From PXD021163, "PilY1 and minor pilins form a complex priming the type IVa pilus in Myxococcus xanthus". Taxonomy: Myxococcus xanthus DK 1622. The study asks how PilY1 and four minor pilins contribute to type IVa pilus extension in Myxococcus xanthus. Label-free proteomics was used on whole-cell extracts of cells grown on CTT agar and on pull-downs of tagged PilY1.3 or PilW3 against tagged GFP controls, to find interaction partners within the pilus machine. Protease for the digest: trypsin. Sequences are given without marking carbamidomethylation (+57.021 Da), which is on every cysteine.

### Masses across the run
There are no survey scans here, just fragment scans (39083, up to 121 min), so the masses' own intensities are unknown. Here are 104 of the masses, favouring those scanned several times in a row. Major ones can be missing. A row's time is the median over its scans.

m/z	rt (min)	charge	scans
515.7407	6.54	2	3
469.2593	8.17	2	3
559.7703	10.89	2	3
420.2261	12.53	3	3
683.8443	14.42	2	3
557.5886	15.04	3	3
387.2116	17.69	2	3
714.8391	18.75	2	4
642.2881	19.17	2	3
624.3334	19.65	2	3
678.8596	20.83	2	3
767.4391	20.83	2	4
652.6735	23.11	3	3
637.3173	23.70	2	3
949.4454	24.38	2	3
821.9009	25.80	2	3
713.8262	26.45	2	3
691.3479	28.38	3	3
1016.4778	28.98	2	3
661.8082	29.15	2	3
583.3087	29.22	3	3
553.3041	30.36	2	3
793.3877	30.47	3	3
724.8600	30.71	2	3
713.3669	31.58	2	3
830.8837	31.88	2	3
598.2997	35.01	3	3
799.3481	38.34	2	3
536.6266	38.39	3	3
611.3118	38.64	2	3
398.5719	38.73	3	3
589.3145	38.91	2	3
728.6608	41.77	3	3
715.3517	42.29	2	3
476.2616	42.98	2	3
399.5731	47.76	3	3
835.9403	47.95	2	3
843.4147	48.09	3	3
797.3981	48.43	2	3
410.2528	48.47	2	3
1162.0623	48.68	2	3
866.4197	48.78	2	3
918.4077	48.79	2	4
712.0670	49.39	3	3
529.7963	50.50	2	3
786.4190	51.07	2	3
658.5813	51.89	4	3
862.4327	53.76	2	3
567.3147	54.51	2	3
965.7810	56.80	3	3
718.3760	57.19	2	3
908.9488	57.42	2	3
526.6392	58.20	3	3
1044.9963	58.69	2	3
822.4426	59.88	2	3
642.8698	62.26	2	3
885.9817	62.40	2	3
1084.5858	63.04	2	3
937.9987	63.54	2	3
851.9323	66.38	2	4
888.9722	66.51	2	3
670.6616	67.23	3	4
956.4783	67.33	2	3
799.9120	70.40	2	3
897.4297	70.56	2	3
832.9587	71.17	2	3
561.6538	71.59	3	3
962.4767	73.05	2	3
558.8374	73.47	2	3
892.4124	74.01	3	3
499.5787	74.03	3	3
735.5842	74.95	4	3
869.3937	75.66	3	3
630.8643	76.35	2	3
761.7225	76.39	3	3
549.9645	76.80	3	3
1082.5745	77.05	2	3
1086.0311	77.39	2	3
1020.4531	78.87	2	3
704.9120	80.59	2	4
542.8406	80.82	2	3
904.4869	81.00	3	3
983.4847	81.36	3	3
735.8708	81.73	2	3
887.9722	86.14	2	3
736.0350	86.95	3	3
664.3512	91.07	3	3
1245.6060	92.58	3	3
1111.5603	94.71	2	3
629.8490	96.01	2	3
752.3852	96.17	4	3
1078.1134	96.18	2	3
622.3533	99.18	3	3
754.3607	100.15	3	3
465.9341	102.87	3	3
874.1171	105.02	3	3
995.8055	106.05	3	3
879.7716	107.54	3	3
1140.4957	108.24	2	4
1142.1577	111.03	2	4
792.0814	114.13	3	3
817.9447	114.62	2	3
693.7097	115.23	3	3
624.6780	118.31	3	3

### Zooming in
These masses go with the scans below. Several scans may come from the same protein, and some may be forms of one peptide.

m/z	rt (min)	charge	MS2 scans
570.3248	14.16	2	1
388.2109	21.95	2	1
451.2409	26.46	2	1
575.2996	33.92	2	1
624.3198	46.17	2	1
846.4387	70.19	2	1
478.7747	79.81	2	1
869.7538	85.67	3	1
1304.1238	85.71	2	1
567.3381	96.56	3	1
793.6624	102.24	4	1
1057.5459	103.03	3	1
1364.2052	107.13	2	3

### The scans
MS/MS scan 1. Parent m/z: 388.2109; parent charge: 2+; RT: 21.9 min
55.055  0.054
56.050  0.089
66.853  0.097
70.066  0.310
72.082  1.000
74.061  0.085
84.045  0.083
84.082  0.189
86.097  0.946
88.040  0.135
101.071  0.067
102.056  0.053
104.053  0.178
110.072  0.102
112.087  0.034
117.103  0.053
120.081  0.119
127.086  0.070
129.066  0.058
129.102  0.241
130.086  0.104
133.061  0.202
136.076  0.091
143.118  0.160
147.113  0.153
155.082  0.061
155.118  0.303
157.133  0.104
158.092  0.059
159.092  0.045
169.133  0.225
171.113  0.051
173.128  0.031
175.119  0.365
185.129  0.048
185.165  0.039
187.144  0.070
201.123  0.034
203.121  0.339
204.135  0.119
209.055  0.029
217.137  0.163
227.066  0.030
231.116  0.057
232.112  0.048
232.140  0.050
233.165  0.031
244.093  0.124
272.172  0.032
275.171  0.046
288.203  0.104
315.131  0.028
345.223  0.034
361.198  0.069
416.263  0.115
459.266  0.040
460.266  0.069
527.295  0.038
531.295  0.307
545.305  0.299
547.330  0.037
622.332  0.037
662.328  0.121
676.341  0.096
Putative IDs:
* VMEALGR [99%]
Peaks accounted for:
55.055  0.054 ?
56.050  0.089 ?
66.853  0.097 ?
70.066  0.310 ?
72.082  1.000 immonium V
74.061  0.085 ?
84.045  0.083 immonium E-18
84.082  0.189 ?
86.097  0.946 immonium L/I
88.040  0.135 ?
101.071  0.067 ?
102.056  0.053 immonium E
104.053  0.178 immonium M
110.072  0.102 ?
112.087  0.034 immonium R-17
117.103  0.053 ?
120.081  0.119 ?
127.086  0.070 ?
129.066  0.058 ?
129.102  0.241 ?
130.086  0.104 ?
133.061  0.202 ?
136.076  0.091 ?
143.118  0.160 LG-28 internal
147.113  0.153 ?
155.082  0.061 ?
155.118  0.303 ?
157.133  0.104 AL-28 internal
158.092  0.059 y1-17
159.092  0.045 ?
169.133  0.225 ?
171.113  0.051 LG internal
173.128  0.031 ?
175.119  0.365 y1
185.129  0.048 AL internal
185.165  0.039 ?
187.144  0.070 ?
201.123  0.034 ?
203.121  0.339 a2
204.135  0.119 ?
209.055  0.029 ?
217.137  0.163 ?
227.066  0.030 ?
231.116  0.057 b2
232.112  0.048 ?
232.140  0.050 y2
233.165  0.031 ?
244.093  0.124 ?
272.172  0.032 ?
275.171  0.046 ?
288.203  0.104 ?
315.131  0.028 ?
345.223  0.034 y3
361.198  0.069 ?
416.263  0.115 y4
459.266  0.040 ?
460.266  0.069 ?
527.295  0.038 y5-18
531.295  0.307 ?
545.305  0.299 y5
547.330  0.037 ?
622.332  0.037 ?
662.328  0.121 ?
676.341  0.096 y6

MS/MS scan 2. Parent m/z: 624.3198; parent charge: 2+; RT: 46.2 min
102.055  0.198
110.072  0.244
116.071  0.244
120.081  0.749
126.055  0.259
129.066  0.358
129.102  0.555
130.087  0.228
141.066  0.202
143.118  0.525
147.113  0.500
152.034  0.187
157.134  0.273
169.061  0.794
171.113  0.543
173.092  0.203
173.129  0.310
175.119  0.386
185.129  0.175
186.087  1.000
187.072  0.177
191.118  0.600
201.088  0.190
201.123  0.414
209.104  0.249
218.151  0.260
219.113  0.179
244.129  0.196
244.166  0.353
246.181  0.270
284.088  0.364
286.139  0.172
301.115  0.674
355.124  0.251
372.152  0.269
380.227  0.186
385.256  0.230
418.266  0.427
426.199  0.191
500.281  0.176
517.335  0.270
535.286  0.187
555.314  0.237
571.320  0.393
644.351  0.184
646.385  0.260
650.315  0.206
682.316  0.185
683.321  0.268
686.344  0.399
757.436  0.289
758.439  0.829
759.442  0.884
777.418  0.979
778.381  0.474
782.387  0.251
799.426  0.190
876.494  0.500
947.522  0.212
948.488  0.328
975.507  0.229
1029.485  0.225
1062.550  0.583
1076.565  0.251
Putative IDs:
* GQDAVMEVSLAK [99%]
Peaks accounted for:
102.055  0.198 immonium E
110.072  0.244 ?
116.071  0.244 ?
120.081  0.749 ?
126.055  0.259 ?
129.066  0.358 ?
129.102  0.555 y1-18
130.087  0.228 y1-17
141.066  0.202 ?
143.118  0.525 ?
147.113  0.500 y1
152.034  0.187 ?
157.134  0.273 ?
169.061  0.794 b2-17
171.113  0.543 ?
173.092  0.203 ?
173.129  0.310 ?
175.119  0.386 ?
185.129  0.175 ?
186.087  1.000 b2
187.072  0.177 ?
191.118  0.600 ?
201.088  0.190 ?
201.123  0.414 y2-17
209.104  0.249 ?
218.151  0.260 y2
219.113  0.179 ?
244.129  0.196 ?
244.166  0.353 ?
246.181  0.270 ?
284.088  0.364 b3-17
286.139  0.172 DAV internal
301.115  0.674 b3
355.124  0.251 b4-17
372.152  0.269 b4
380.227  0.186 ?
385.256  0.230 ?
418.266  0.427 y4
426.199  0.191 ?
500.281  0.176 ?
517.335  0.270 y5
535.286  0.187 ?
555.314  0.237 ?
571.320  0.393 ?
644.351  0.184 ?
646.385  0.260 ?
650.315  0.206 ?
682.316  0.185 ?
683.321  0.268 ?
686.344  0.399 ?
757.436  0.289 ?
758.439  0.829 ?
759.442  0.884 ?
777.418  0.979 y7
778.381  0.474 ?
782.387  0.251 ?
799.426  0.190 ?
876.494  0.500 y8
947.522  0.212 y9
948.488  0.328 ?
975.507  0.229 ?
1029.485  0.225 ?
1062.550  0.583 y10
1076.565  0.251 ?
Looks chimeric with: AFDDLDAPVER (2+, m/z 624.30): 175.119 y1; 219.113 b2; 500.281 y4; 571.320 y5; 686.344 y6; 1029.485 y9

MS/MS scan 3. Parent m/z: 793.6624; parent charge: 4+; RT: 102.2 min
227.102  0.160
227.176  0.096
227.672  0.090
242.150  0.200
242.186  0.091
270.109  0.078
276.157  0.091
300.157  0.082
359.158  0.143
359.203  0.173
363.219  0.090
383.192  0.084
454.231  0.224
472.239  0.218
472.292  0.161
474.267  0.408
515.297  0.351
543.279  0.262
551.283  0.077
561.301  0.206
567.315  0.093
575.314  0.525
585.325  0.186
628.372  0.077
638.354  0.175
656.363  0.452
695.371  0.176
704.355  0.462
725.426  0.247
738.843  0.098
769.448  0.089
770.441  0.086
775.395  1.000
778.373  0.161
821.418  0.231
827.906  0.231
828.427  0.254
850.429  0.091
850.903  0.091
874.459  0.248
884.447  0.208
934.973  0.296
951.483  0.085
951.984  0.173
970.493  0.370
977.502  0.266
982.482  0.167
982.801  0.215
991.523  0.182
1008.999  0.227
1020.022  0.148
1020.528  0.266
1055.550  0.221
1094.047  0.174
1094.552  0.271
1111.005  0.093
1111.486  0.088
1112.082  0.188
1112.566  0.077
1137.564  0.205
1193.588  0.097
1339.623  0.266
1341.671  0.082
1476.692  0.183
Putative IDs:
* LAISEAAIQSGLDAIQIHGGMGYVAETGIER at M+1 [98%]
Peaks accounted for:
227.102  0.160 ?
227.176  0.096 ?
227.672  0.090 ?
242.150  0.200 IQ internal
242.186  0.091 ?
270.109  0.078 ?
276.157  0.091 ?
300.157  0.082 LDA internal
359.158  0.143 SEAA internal
359.203  0.173 ?
363.219  0.090 ?
383.192  0.084 ?
454.231  0.224 ?
472.239  0.218 ?
472.292  0.161 ?
474.267  0.408 y4
515.297  0.351 ?
543.279  0.262 ?
551.283  0.077 ?
561.301  0.206 ?
567.315  0.093 b6-18
575.314  0.525 y5
585.325  0.186 b6
628.372  0.077 ?
638.354  0.175 b7-18
656.363  0.452 b7
695.371  0.176 ?
704.355  0.462 y6
725.426  0.247 ?
738.843  0.098 y14(2+)
769.448  0.089 b8
770.441  0.086 ?
775.395  1.000 y7
778.373  0.161 ?
821.418  0.231 ?
827.906  0.231 ?
828.427  0.254 ?
850.429  0.091 ?
850.903  0.091 y16-17(2+)
874.459  0.248 y8
884.447  0.208 ?
934.973  0.296 ?
951.483  0.085 y18(2+)
951.984  0.173 y18(2+)+i
970.493  0.370 ?
977.502  0.266 ?
982.482  0.167 ?
982.801  0.215 ?
991.523  0.182 ?
1008.999  0.227 y19(2+)
1020.022  0.148 ?
1020.528  0.266 ?
1055.550  0.221 ?
1094.047  0.174 y21(2+)
1094.552  0.271 y10
1111.005  0.093 ?
1111.486  0.088 ?
1112.082  0.188 ?
1112.566  0.077 ?
1137.564  0.205 y22(2+)
1193.588  0.097 ?
1339.623  0.266 y13
1341.671  0.082 ?
1476.692  0.183 y14

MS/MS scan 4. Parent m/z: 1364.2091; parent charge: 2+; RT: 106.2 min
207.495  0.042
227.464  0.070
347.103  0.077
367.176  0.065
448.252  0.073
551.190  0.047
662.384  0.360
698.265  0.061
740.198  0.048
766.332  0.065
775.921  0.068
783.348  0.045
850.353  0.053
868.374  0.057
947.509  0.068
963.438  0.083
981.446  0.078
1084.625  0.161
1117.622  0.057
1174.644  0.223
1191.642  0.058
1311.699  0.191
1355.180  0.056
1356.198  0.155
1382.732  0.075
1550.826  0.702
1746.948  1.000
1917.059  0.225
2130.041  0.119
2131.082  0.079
Putative IDs:
* CGEFGFLGLPVPAAHGGLGLDTLTTAR [90%]
Peaks accounted for:
207.495  0.042 ?
227.464  0.070 ?
347.103  0.077 b3
367.176  0.065 ?
448.252  0.073 y4
551.190  0.047 b5
662.384  0.360 y6
698.265  0.061 b6
740.198  0.048 ?
766.332  0.065 ?
775.921  0.068 y16(2+)
783.348  0.045 ?
850.353  0.053 b8-18
868.374  0.057 b8
947.509  0.068 y9
963.438  0.083 b9-18
981.446  0.078 b9
1084.625  0.161 ?
1117.622  0.057 y11
1174.644  0.223 y12
1191.642  0.058 ?
1311.699  0.191 y13
1355.180  0.056 prec-18(2+)
1356.198  0.155 ?
1382.732  0.075 y14
1550.826  0.702 y16
1746.948  1.000 y18
1917.059  0.225 y20
2130.041  0.119 ?
2131.082  0.079 ?

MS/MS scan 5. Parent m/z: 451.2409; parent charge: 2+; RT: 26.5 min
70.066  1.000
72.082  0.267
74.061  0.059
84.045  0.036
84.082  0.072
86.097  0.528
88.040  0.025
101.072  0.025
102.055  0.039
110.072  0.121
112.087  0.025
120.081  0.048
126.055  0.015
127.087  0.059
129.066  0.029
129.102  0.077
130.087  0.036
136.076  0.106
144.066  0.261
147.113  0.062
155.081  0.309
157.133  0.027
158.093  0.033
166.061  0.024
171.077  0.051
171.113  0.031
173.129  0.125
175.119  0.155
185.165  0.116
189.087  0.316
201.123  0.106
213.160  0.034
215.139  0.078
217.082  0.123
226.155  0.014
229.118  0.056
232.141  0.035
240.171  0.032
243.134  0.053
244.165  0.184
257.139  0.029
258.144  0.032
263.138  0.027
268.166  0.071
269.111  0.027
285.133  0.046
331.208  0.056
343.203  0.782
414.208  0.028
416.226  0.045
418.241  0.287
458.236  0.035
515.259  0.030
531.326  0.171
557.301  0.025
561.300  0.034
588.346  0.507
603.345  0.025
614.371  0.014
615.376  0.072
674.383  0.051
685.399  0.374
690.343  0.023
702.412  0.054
Putative IDs:
* DTPGLSVGR [99%]
Peaks accounted for:
70.066  1.000 immonium P
72.082  0.267 immonium V
74.061  0.059 immonium T
84.045  0.036 ?
84.082  0.072 ?
86.097  0.528 immonium L/I
88.040  0.025 a1
101.072  0.025 ?
102.055  0.039 ?
110.072  0.121 ?
112.087  0.025 immonium R-17
120.081  0.048 ?
126.055  0.015 ?
127.087  0.059 PG-28 internal
129.066  0.029 ?
129.102  0.077 ?
130.087  0.036 ?
136.076  0.106 ?
144.066  0.261 ?
147.113  0.062 ?
155.081  0.309 PG internal
157.133  0.027 ?
158.093  0.033 y1-17
166.061  0.024 ?
171.077  0.051 ?
171.113  0.031 GL internal
173.129  0.125 LS-28 internal
175.119  0.155 y1
185.165  0.116 ?
189.087  0.316 a2
201.123  0.106 LS internal
213.160  0.034 ?
215.139  0.078 ?
217.082  0.123 b2
226.155  0.014 ?
229.118  0.056 ?
232.141  0.035 y2
240.171  0.032 ?
243.134  0.053 ?
244.165  0.184 ?
257.139  0.029 ?
258.144  0.032 GLS internal
263.138  0.027 ?
268.166  0.071 PGL internal
269.111  0.027 ?
285.133  0.046 ?
331.208  0.056 y3
343.203  0.782 y7(2+)
414.208  0.028 ?
416.226  0.045 ?
418.241  0.287 y4
458.236  0.035 ?
515.259  0.030 ?
531.326  0.171 y5
557.301  0.025 ?
561.300  0.034 ?
588.346  0.507 y6
603.345  0.025 ?
614.371  0.014 ?
615.376  0.072 ?
674.383  0.051 ?
685.399  0.374 y7
690.343  0.023 ?
702.412  0.054 ?

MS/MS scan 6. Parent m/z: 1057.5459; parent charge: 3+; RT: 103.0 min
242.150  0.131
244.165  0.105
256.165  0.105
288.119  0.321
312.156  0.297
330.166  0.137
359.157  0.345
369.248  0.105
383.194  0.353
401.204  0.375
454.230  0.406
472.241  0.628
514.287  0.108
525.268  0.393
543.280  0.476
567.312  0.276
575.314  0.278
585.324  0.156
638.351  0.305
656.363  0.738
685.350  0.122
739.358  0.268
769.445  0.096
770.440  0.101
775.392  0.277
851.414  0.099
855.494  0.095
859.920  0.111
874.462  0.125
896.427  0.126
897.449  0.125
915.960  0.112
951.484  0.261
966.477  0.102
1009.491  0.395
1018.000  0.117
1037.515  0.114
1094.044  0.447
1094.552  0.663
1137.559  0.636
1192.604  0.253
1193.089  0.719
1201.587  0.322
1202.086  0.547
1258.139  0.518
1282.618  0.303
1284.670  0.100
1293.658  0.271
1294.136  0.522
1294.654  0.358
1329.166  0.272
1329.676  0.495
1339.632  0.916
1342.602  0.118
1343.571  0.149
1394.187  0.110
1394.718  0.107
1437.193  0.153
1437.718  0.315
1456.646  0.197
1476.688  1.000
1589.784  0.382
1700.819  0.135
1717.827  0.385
Putative IDs:
* LAISEAAIQSGLDAIQIHGGMGYVAETGIER [99%]
Peaks accounted for:
242.150  0.131 IQ internal
244.165  0.105 ?
256.165  0.105 AAI internal
288.119  0.321 SEA internal
312.156  0.297 ISE-18 internal
330.166  0.137 ISE internal
359.157  0.345 SEAA internal
369.248  0.105 ?
383.194  0.353 ?
401.204  0.375 AISE internal
454.230  0.406 ?
472.241  0.628 ?
514.287  0.108 b5
525.268  0.393 ?
543.280  0.476 ?
567.312  0.276 b6-18
575.314  0.278 y5
585.324  0.156 b6
638.351  0.305 b7-18
656.363  0.738 b7
685.350  0.122 ?
739.358  0.268 ?
769.445  0.096 b8
770.440  0.101 ?
775.392  0.277 y7
851.414  0.099 ?
855.494  0.095 ?
859.920  0.111 ?
874.462  0.125 y8
896.427  0.126 ?
897.449  0.125 ?
915.960  0.112 y17(2+)
951.484  0.261 y18(2+)
966.477  0.102 ?
1009.491  0.395 ?
1018.000  0.117 ?
1037.515  0.114 y9
1094.044  0.447 y21(2+)
1094.552  0.663 y10
1137.559  0.636 y22(2+)
1192.604  0.253 y23-18(2+)
1193.089  0.719 y23-17(2+)
1201.587  0.322 y23(2+)
1202.086  0.547 y23(2+)+i
1258.139  0.518 y24(2+)
1282.618  0.303 y12
1284.670  0.100 y25-18(2+)
1293.658  0.271 y25(2+)
1294.136  0.522 ?
1294.654  0.358 ?
1329.166  0.272 y26(2+)
1329.676  0.495 y26(2+)+i
1339.632  0.916 y13
1342.602  0.118 ?
1343.571  0.149 ?
1394.187  0.110 ?
1394.718  0.107 ?
1437.193  0.153 y28(2+)
1437.718  0.315 ?
1456.646  0.197 ?
1476.688  1.000 y14
1589.784  0.382 y15
1700.819  0.135 y16-17
1717.827  0.385 y16

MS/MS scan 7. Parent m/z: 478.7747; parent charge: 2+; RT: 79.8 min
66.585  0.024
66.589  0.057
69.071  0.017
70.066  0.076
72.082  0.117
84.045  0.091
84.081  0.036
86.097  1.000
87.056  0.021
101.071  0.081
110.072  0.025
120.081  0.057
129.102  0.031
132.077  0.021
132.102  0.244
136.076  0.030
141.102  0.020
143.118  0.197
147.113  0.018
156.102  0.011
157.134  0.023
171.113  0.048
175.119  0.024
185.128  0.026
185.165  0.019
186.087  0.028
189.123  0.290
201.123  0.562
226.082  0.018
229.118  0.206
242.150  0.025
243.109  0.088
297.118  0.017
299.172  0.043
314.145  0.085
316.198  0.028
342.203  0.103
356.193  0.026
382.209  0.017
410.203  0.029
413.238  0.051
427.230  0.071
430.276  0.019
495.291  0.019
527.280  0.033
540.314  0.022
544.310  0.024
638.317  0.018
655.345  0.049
Putative IDs:
* DIIANQLGL [99%]
Peaks accounted for:
66.585  0.024 ?
66.589  0.057 ?
69.071  0.017 ?
70.066  0.076 ?
72.082  0.117 ?
84.045  0.091 immonium Q-17
84.081  0.036 ?
86.097  1.000 immonium L/I
87.056  0.021 immonium N
101.071  0.081 immonium Q
110.072  0.025 ?
120.081  0.057 ?
129.102  0.031 ?
132.077  0.021 ?
132.102  0.244 y1
136.076  0.030 ?
141.102  0.020 ?
143.118  0.197 ?
147.113  0.018 ?
156.102  0.011 ?
157.134  0.023 IA-28 internal
171.113  0.048 y2-18
175.119  0.024 ?
185.128  0.026 IA internal
185.165  0.019 ?
186.087  0.028 AN internal
189.123  0.290 y2
201.123  0.562 a2
226.082  0.018 ?
229.118  0.206 b2
242.150  0.025 QL internal
243.109  0.088 NQ internal
297.118  0.017 ?
299.172  0.043 IAN internal
314.145  0.085 ANQ internal
316.198  0.028 ?
342.203  0.103 b3
356.193  0.026 NQL internal
382.209  0.017 ?
410.203  0.029 ?
413.238  0.051 b4
427.230  0.071 IANQ internal
430.276  0.019 ?
495.291  0.019 ?
527.280  0.033 b5
540.314  0.022 ?
544.310  0.024 y5
638.317  0.018 b6-17
655.345  0.049 b6

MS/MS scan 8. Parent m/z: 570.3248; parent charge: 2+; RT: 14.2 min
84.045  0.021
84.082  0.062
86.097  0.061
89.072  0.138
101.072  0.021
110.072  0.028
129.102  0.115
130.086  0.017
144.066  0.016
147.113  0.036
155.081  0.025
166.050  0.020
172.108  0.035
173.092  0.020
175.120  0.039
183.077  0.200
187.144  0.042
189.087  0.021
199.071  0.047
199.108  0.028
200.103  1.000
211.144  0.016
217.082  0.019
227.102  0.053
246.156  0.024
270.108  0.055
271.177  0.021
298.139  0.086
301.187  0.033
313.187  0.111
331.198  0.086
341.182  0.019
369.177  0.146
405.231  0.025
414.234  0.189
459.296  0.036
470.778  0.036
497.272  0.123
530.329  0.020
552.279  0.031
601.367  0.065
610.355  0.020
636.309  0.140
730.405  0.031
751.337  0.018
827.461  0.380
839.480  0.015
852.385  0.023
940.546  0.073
Putative IDs:
* AQLPEAAKPSK [99%]
Peaks accounted for:
84.045  0.021 immonium E-18
84.082  0.062 immonium K-17
86.097  0.061 immonium L/I
89.072  0.138 ?
101.072  0.021 immonium Q
110.072  0.028 ?
129.102  0.115 y1-18
130.086  0.017 y1-17
144.066  0.016 ?
147.113  0.036 y1
155.081  0.025 ?
166.050  0.020 ?
172.108  0.035 a2
173.092  0.020 ?
175.120  0.039 ?
183.077  0.200 b2-17
187.144  0.042 ?
189.087  0.021 ?
199.071  0.047 ?
199.108  0.028 PE-28 internal
200.103  1.000 b2
211.144  0.016 LP internal
217.082  0.019 ?
227.102  0.053 PE internal
246.156  0.024 ?
270.108  0.055 ?
271.177  0.021 AAK internal
298.139  0.086 PEA internal
301.187  0.033 y6(2+)
313.187  0.111 b3
331.198  0.086 y3
341.182  0.019 ?
369.177  0.146 PEAA internal
405.231  0.025 b8(2+)
414.234  0.189 y8(2+)
459.296  0.036 y4
470.778  0.036 y9(2+)
497.272  0.123 b10(2+)
530.329  0.020 y5
552.279  0.031 ?
601.367  0.065 y6
610.355  0.020 ?
636.309  0.140 ?
730.405  0.031 y7
751.337  0.018 ?
827.461  0.380 y8
839.480  0.015 ?
852.385  0.023 ?
940.546  0.073 y9

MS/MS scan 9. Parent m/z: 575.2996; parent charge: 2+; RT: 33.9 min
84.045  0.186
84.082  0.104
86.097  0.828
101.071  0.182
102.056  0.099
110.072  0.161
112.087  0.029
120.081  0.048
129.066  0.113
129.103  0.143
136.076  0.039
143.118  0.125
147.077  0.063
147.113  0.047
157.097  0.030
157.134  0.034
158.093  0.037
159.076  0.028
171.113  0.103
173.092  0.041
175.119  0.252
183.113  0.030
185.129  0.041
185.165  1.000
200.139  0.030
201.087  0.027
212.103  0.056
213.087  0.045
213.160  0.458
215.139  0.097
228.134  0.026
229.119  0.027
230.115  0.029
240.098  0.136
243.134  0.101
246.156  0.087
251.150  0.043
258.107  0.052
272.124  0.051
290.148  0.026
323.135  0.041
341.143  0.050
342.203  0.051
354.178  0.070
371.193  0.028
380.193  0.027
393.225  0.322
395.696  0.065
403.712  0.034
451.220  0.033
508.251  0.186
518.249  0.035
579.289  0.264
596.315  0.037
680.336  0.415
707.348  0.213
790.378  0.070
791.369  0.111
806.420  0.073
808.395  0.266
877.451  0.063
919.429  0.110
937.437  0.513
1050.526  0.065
Putative IDs:
* VLEQTADFAR [99%]
Peaks accounted for:
84.045  0.186 immonium E-18
84.082  0.104 ?
86.097  0.828 immonium L/I
101.071  0.182 immonium Q
102.056  0.099 immonium E
110.072  0.161 ?
112.087  0.029 immonium R-17
120.081  0.048 immonium F
129.066  0.113 ?
129.103  0.143 ?
136.076  0.039 ?
143.118  0.125 ?
147.077  0.063 ?
147.113  0.047 ?
157.097  0.030 ?
157.134  0.034 ?
158.093  0.037 y1-17
159.076  0.028 ?
171.113  0.103 ?
173.092  0.041 TA internal
175.119  0.252 y1
183.113  0.030 ?
185.129  0.041 ?
185.165  1.000 a2
200.139  0.030 ?
201.087  0.027 ?
212.103  0.056 QT-18 internal
213.087  0.045 ?
213.160  0.458 b2
215.139  0.097 LE-28 internal
228.134  0.026 ?
229.119  0.027 ?
230.115  0.029 QT internal
240.098  0.136 EQ-18 internal
243.134  0.101 LE internal
246.156  0.087 y2
251.150  0.043 ?
258.107  0.052 EQ internal
272.124  0.051 ?
290.148  0.026 y5(2+)
323.135  0.041 ?
341.143  0.050 ?
342.203  0.051 b3
354.178  0.070 ?
371.193  0.028 LEQ internal
380.193  0.027 ?
393.225  0.322 y3
395.696  0.065 y7-18(2+)
403.712  0.034 ?
451.220  0.033 ?
508.251  0.186 y4
518.249  0.035 ?
579.289  0.264 y5
596.315  0.037 ?
680.336  0.415 y6
707.348  0.213 ?
790.378  0.070 y7-18
791.369  0.111 y7-17
806.420  0.073 ?
808.395  0.266 y7
877.451  0.063 ?
919.429  0.110 y8-18
937.437  0.513 y8
1050.526  0.065 y9

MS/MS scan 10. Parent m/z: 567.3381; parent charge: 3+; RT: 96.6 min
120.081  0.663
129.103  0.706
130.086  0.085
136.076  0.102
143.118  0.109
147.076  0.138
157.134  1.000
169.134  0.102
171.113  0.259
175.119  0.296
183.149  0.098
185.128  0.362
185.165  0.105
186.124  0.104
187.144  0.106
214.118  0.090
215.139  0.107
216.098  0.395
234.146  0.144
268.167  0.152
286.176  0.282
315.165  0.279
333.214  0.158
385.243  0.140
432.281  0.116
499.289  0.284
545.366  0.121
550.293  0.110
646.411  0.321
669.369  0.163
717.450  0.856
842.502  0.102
Putative IDs:
* AITNVIGNTVATLVVSK [99%]
Peaks accounted for:
120.081  0.663 ?
129.103  0.706 y1-18
130.086  0.085 y1-17
136.076  0.102 ?
143.118  0.109 IG-28 internal
147.076  0.138 ?
157.134  1.000 a2
169.134  0.102 ?
171.113  0.259 IG internal
175.119  0.296 ?
183.149  0.098 ?
185.128  0.362 b2
185.165  0.105 ?
186.124  0.104 NV-28 internal
187.144  0.106 IT-28 internal
214.118  0.090 NV internal
215.139  0.107 IT internal
216.098  0.395 TN internal
234.146  0.144 y2
268.167  0.152 b3-18
286.176  0.282 b3
315.165  0.279 TNV internal
333.214  0.158 y3
385.243  0.140 VATL internal
432.281  0.116 y4
499.289  0.284 b5
545.366  0.121 y5
550.293  0.110 ?
646.411  0.321 y6
669.369  0.163 ?
717.450  0.856 y7
842.502  0.102 ?

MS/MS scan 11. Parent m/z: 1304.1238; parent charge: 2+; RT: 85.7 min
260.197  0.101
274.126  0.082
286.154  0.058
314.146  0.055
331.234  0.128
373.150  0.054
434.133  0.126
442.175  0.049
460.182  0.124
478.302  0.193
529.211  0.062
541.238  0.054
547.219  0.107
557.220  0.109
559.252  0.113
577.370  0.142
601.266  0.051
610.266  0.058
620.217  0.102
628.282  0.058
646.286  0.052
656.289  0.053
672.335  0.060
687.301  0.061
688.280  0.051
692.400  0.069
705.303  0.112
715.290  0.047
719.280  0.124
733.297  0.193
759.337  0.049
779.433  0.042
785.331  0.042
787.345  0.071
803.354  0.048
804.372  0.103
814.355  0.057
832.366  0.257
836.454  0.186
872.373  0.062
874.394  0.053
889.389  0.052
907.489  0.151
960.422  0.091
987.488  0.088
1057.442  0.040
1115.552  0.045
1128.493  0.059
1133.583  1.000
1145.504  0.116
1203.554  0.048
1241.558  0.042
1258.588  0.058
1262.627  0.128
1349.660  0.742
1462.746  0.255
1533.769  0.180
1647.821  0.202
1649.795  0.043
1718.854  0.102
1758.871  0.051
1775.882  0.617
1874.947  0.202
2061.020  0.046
Putative IDs:
* LCSGEWVGANAISEPEAGSDVFALK [99%]
Peaks accounted for:
260.197  0.101 y2
274.126  0.082 ?
286.154  0.058 WV internal
314.146  0.055 GANA internal
331.234  0.128 y3
373.150  0.054 GEW internal
434.133  0.126 CSGE internal
442.175  0.049 ?
460.182  0.124 SGEW internal
478.302  0.193 y4
529.211  0.062 b5-18
541.238  0.054 ?
547.219  0.107 b5
557.220  0.109 PEAGSD internal
559.252  0.113 ?
577.370  0.142 y5
601.266  0.051 ?
610.266  0.058 ?
620.217  0.102 ?
628.282  0.058 ?
646.286  0.052 ?
656.289  0.053 ?
672.335  0.060 ?
687.301  0.061 ?
688.280  0.051 ?
692.400  0.069 y6
705.303  0.112 a6
715.290  0.047 b6-18
719.280  0.124 ?
733.297  0.193 b6
759.337  0.049 ?
779.433  0.042 y7
785.331  0.042 ?
787.345  0.071 ?
803.354  0.048 ?
804.372  0.103 a7
814.355  0.057 b7-18
832.366  0.257 b7
836.454  0.186 y8
872.373  0.062 ?
874.394  0.053 ?
889.389  0.052 b8
907.489  0.151 y9
960.422  0.091 b9
987.488  0.088 ?
1057.442  0.040 b10-17
1115.552  0.045 ?
1128.493  0.059 ?
1133.583  1.000 y11
1145.504  0.116 b11
1203.554  0.048 ?
1241.558  0.042 b12-17
1258.588  0.058 b12
1262.627  0.128 y12
1349.660  0.742 y13
1462.746  0.255 y14
1533.769  0.180 y15
1647.821  0.202 y16
1649.795  0.043 ?
1718.854  0.102 y17
1758.871  0.051 ?
1775.882  0.617 y18
1874.947  0.202 y19
2061.020  0.046 y20

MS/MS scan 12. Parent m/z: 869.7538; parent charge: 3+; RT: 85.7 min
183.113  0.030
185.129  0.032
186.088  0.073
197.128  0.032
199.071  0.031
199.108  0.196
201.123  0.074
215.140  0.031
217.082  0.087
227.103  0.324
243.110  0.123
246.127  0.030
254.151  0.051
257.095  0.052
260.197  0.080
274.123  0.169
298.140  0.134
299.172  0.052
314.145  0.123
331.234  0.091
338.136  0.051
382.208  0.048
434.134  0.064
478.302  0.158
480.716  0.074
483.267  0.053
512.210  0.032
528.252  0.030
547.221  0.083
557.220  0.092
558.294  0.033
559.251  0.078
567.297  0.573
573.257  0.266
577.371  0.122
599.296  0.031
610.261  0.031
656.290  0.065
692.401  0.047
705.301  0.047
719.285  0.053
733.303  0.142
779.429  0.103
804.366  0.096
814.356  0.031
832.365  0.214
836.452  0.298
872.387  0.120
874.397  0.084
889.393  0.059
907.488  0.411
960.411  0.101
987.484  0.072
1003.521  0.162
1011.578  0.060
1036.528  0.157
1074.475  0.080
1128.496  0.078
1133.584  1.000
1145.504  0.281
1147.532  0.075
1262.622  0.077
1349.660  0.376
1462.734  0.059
Same neutral mass as scan 11, in a different charge state and at about the same time. The peaks in common include that scan's y6, y7, y8, y9, y11, y12, y13 and y14.
Putative IDs:
* LCSGEWVGANAISEPEAGSDVFALK [99%]
Peaks accounted for:
183.113  0.030 IS-18 internal
185.129  0.032 AI internal
186.088  0.073 AN internal
197.128  0.032 ?
199.071  0.031 SE-18 internal
199.108  0.196 EP-28 internal
201.123  0.074 IS internal
215.140  0.031 ?
217.082  0.087 SE internal
227.103  0.324 EP internal
243.110  0.123 GAN internal
246.127  0.030 a2
254.151  0.051 ?
257.095  0.052 ?
260.197  0.080 y2
274.123  0.169 b2
298.140  0.134 PEA internal
299.172  0.052 NAI internal
314.145  0.123 GANA internal
331.234  0.091 y3
338.136  0.051 ?
382.208  0.048 ?
434.134  0.064 CSGE internal
478.302  0.158 y4
480.716  0.074 ?
483.267  0.053 ?
512.210  0.032 ?
528.252  0.030 ?
547.221  0.083 b5
557.220  0.092 PEAGSD internal
558.294  0.033 y11-18(2+)
559.251  0.078 ?
567.297  0.573 y11(2+)
573.257  0.266 ?
577.371  0.122 y5
599.296  0.031 ?
610.261  0.031 ?
656.290  0.065 ?
692.401  0.047 y6
705.301  0.047 a6
719.285  0.053 ?
733.303  0.142 b6
779.429  0.103 y7
804.366  0.096 a7
814.356  0.031 b7-18
832.365  0.214 b7
836.452  0.298 y8
872.387  0.120 ?
874.397  0.084 ?
889.393  0.059 b8
907.488  0.411 y9
960.411  0.101 ?
987.484  0.072 ?
1003.521  0.162 ?
1011.578  0.060 ?
1036.528  0.157 y10
1074.475  0.080 b10
1128.496  0.078 ?
1133.584  1.000 y11
1145.504  0.281 b11
1147.532  0.075 ?
1262.622  0.077 y12
1349.660  0.376 y13
1462.734  0.059 y14

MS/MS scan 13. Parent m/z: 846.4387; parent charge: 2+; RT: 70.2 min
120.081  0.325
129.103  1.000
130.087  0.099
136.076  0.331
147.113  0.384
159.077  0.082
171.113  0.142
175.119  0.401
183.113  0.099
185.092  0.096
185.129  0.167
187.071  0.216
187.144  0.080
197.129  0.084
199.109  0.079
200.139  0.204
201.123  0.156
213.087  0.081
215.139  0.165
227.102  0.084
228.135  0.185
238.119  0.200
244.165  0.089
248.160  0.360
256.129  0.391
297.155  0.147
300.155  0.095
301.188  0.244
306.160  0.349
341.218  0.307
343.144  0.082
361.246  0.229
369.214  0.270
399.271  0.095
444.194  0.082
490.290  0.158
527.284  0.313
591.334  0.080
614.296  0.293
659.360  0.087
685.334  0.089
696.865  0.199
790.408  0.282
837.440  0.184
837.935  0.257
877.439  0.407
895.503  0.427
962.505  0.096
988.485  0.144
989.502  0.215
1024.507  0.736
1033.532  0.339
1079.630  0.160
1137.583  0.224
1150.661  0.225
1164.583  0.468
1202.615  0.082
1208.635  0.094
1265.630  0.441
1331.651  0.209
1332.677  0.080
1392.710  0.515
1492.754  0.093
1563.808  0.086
Putative IDs:
* DAIPSAIFSGTSEIQR [90%]
Peaks accounted for:
120.081  0.325 immonium F
129.103  1.000 ?
130.087  0.099 ?
136.076  0.331 ?
147.113  0.384 ?
159.077  0.082 a2
171.113  0.142 ?
175.119  0.401 y1
183.113  0.099 ?
185.092  0.096 ?
185.129  0.167 ?
187.071  0.216 b2
187.144  0.080 ?
197.129  0.084 ?
199.109  0.079 ?
200.139  0.204 ?
201.123  0.156 ?
213.087  0.081 ?
215.139  0.165 ?
227.102  0.084 ?
228.135  0.185 ?
238.119  0.200 PSA-18 internal
244.165  0.089 ?
248.160  0.360 ?
256.129  0.391 PSA internal
297.155  0.147 ?
300.155  0.095 b3
301.188  0.244 ?
306.160  0.349 ?
341.218  0.307 ?
343.144  0.082 ?
361.246  0.229 ?
369.214  0.270 AIPS internal
399.271  0.095 ?
444.194  0.082 ?
490.290  0.158 ?
527.284  0.313 ?
591.334  0.080 ?
614.296  0.293 ?
659.360  0.087 ?
685.334  0.089 ?
696.865  0.199 y13(2+)
790.408  0.282 y7
837.440  0.184 prec-18(2+)
837.935  0.257 prec-18(2+)+i
877.439  0.407 y8
895.503  0.427 ?
962.505  0.096 ?
988.485  0.144 ?
989.502  0.215 ?
1024.507  0.736 y9
1033.532  0.339 ?
1079.630  0.160 ?
1137.583  0.224 y10
1150.661  0.225 ?
1164.583  0.468 ?
1202.615  0.082 ?
1208.635  0.094 y11
1265.630  0.441 ?
1331.651  0.209 ?
1332.677  0.080 ?
1392.710  0.515 y13
1492.754  0.093 ?
1563.808  0.086 ?

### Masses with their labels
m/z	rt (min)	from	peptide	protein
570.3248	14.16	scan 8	AQLPEAAKPSK	Acyl-CoA dehydrogenase (Q1D4E4)
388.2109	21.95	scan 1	VMEALGR	Acyl-CoA dehydrogenase (Q1D4E4)
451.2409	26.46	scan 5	DTPGLSVGR	Acyl-CoA dehydrogenase (Q1D4E4)
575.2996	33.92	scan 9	VLEQTADFAR	Acyl-CoA dehydrogenase (Q1D4E4)
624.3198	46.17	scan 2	GQDAVMEVSLAK	Acyl-CoA dehydrogenase (Q1D4E4)
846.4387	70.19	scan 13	DAIPSAIFSGTSEIQR	Acyl-CoA dehydrogenase (Q1D4E4)
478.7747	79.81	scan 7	DIIANQLGL	Acyl-CoA dehydrogenase (Q1D4E4)
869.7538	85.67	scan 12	LCSGEWVGANAISEPEAGSDVFALK	Acyl-CoA dehydrogenase (Q1D4E4)
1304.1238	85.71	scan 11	LCSGEWVGANAISEPEAGSDVFALK	Acyl-CoA dehydrogenase (Q1D4E4)
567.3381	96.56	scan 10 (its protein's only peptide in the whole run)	AITNVIGNTVATLVVSK	Sodium:dicarboxylate symporter family protein (Q1D844) (rests on one peptide)
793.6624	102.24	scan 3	LAISEAAIQSGLDAIQIHGGMGYVAETGIER at M+1	Acyl-CoA dehydrogenase (Q1D4E4)
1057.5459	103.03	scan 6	LAISEAAIQSGLDAIQIHGGMGYVAETGIER	Acyl-CoA dehydrogenase (Q1D4E4)
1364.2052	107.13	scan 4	CGEFGFLGLPVPAAHGGLGLDTLTTAR	Acyl-CoA dehydrogenase (Q1D4E4)

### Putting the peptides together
- Scans 1, 2, 3, 4, 5, 6, 7, 8, 9, 11, 12 and 13: 10 peptides of Acyl-CoA dehydrogenase (MXAN_4304, Q1D4E4). These scans cover residues 22-32, 43-76, 114-138, 189-197, 257-266, 309-351 and 355-379 of its 379 residues.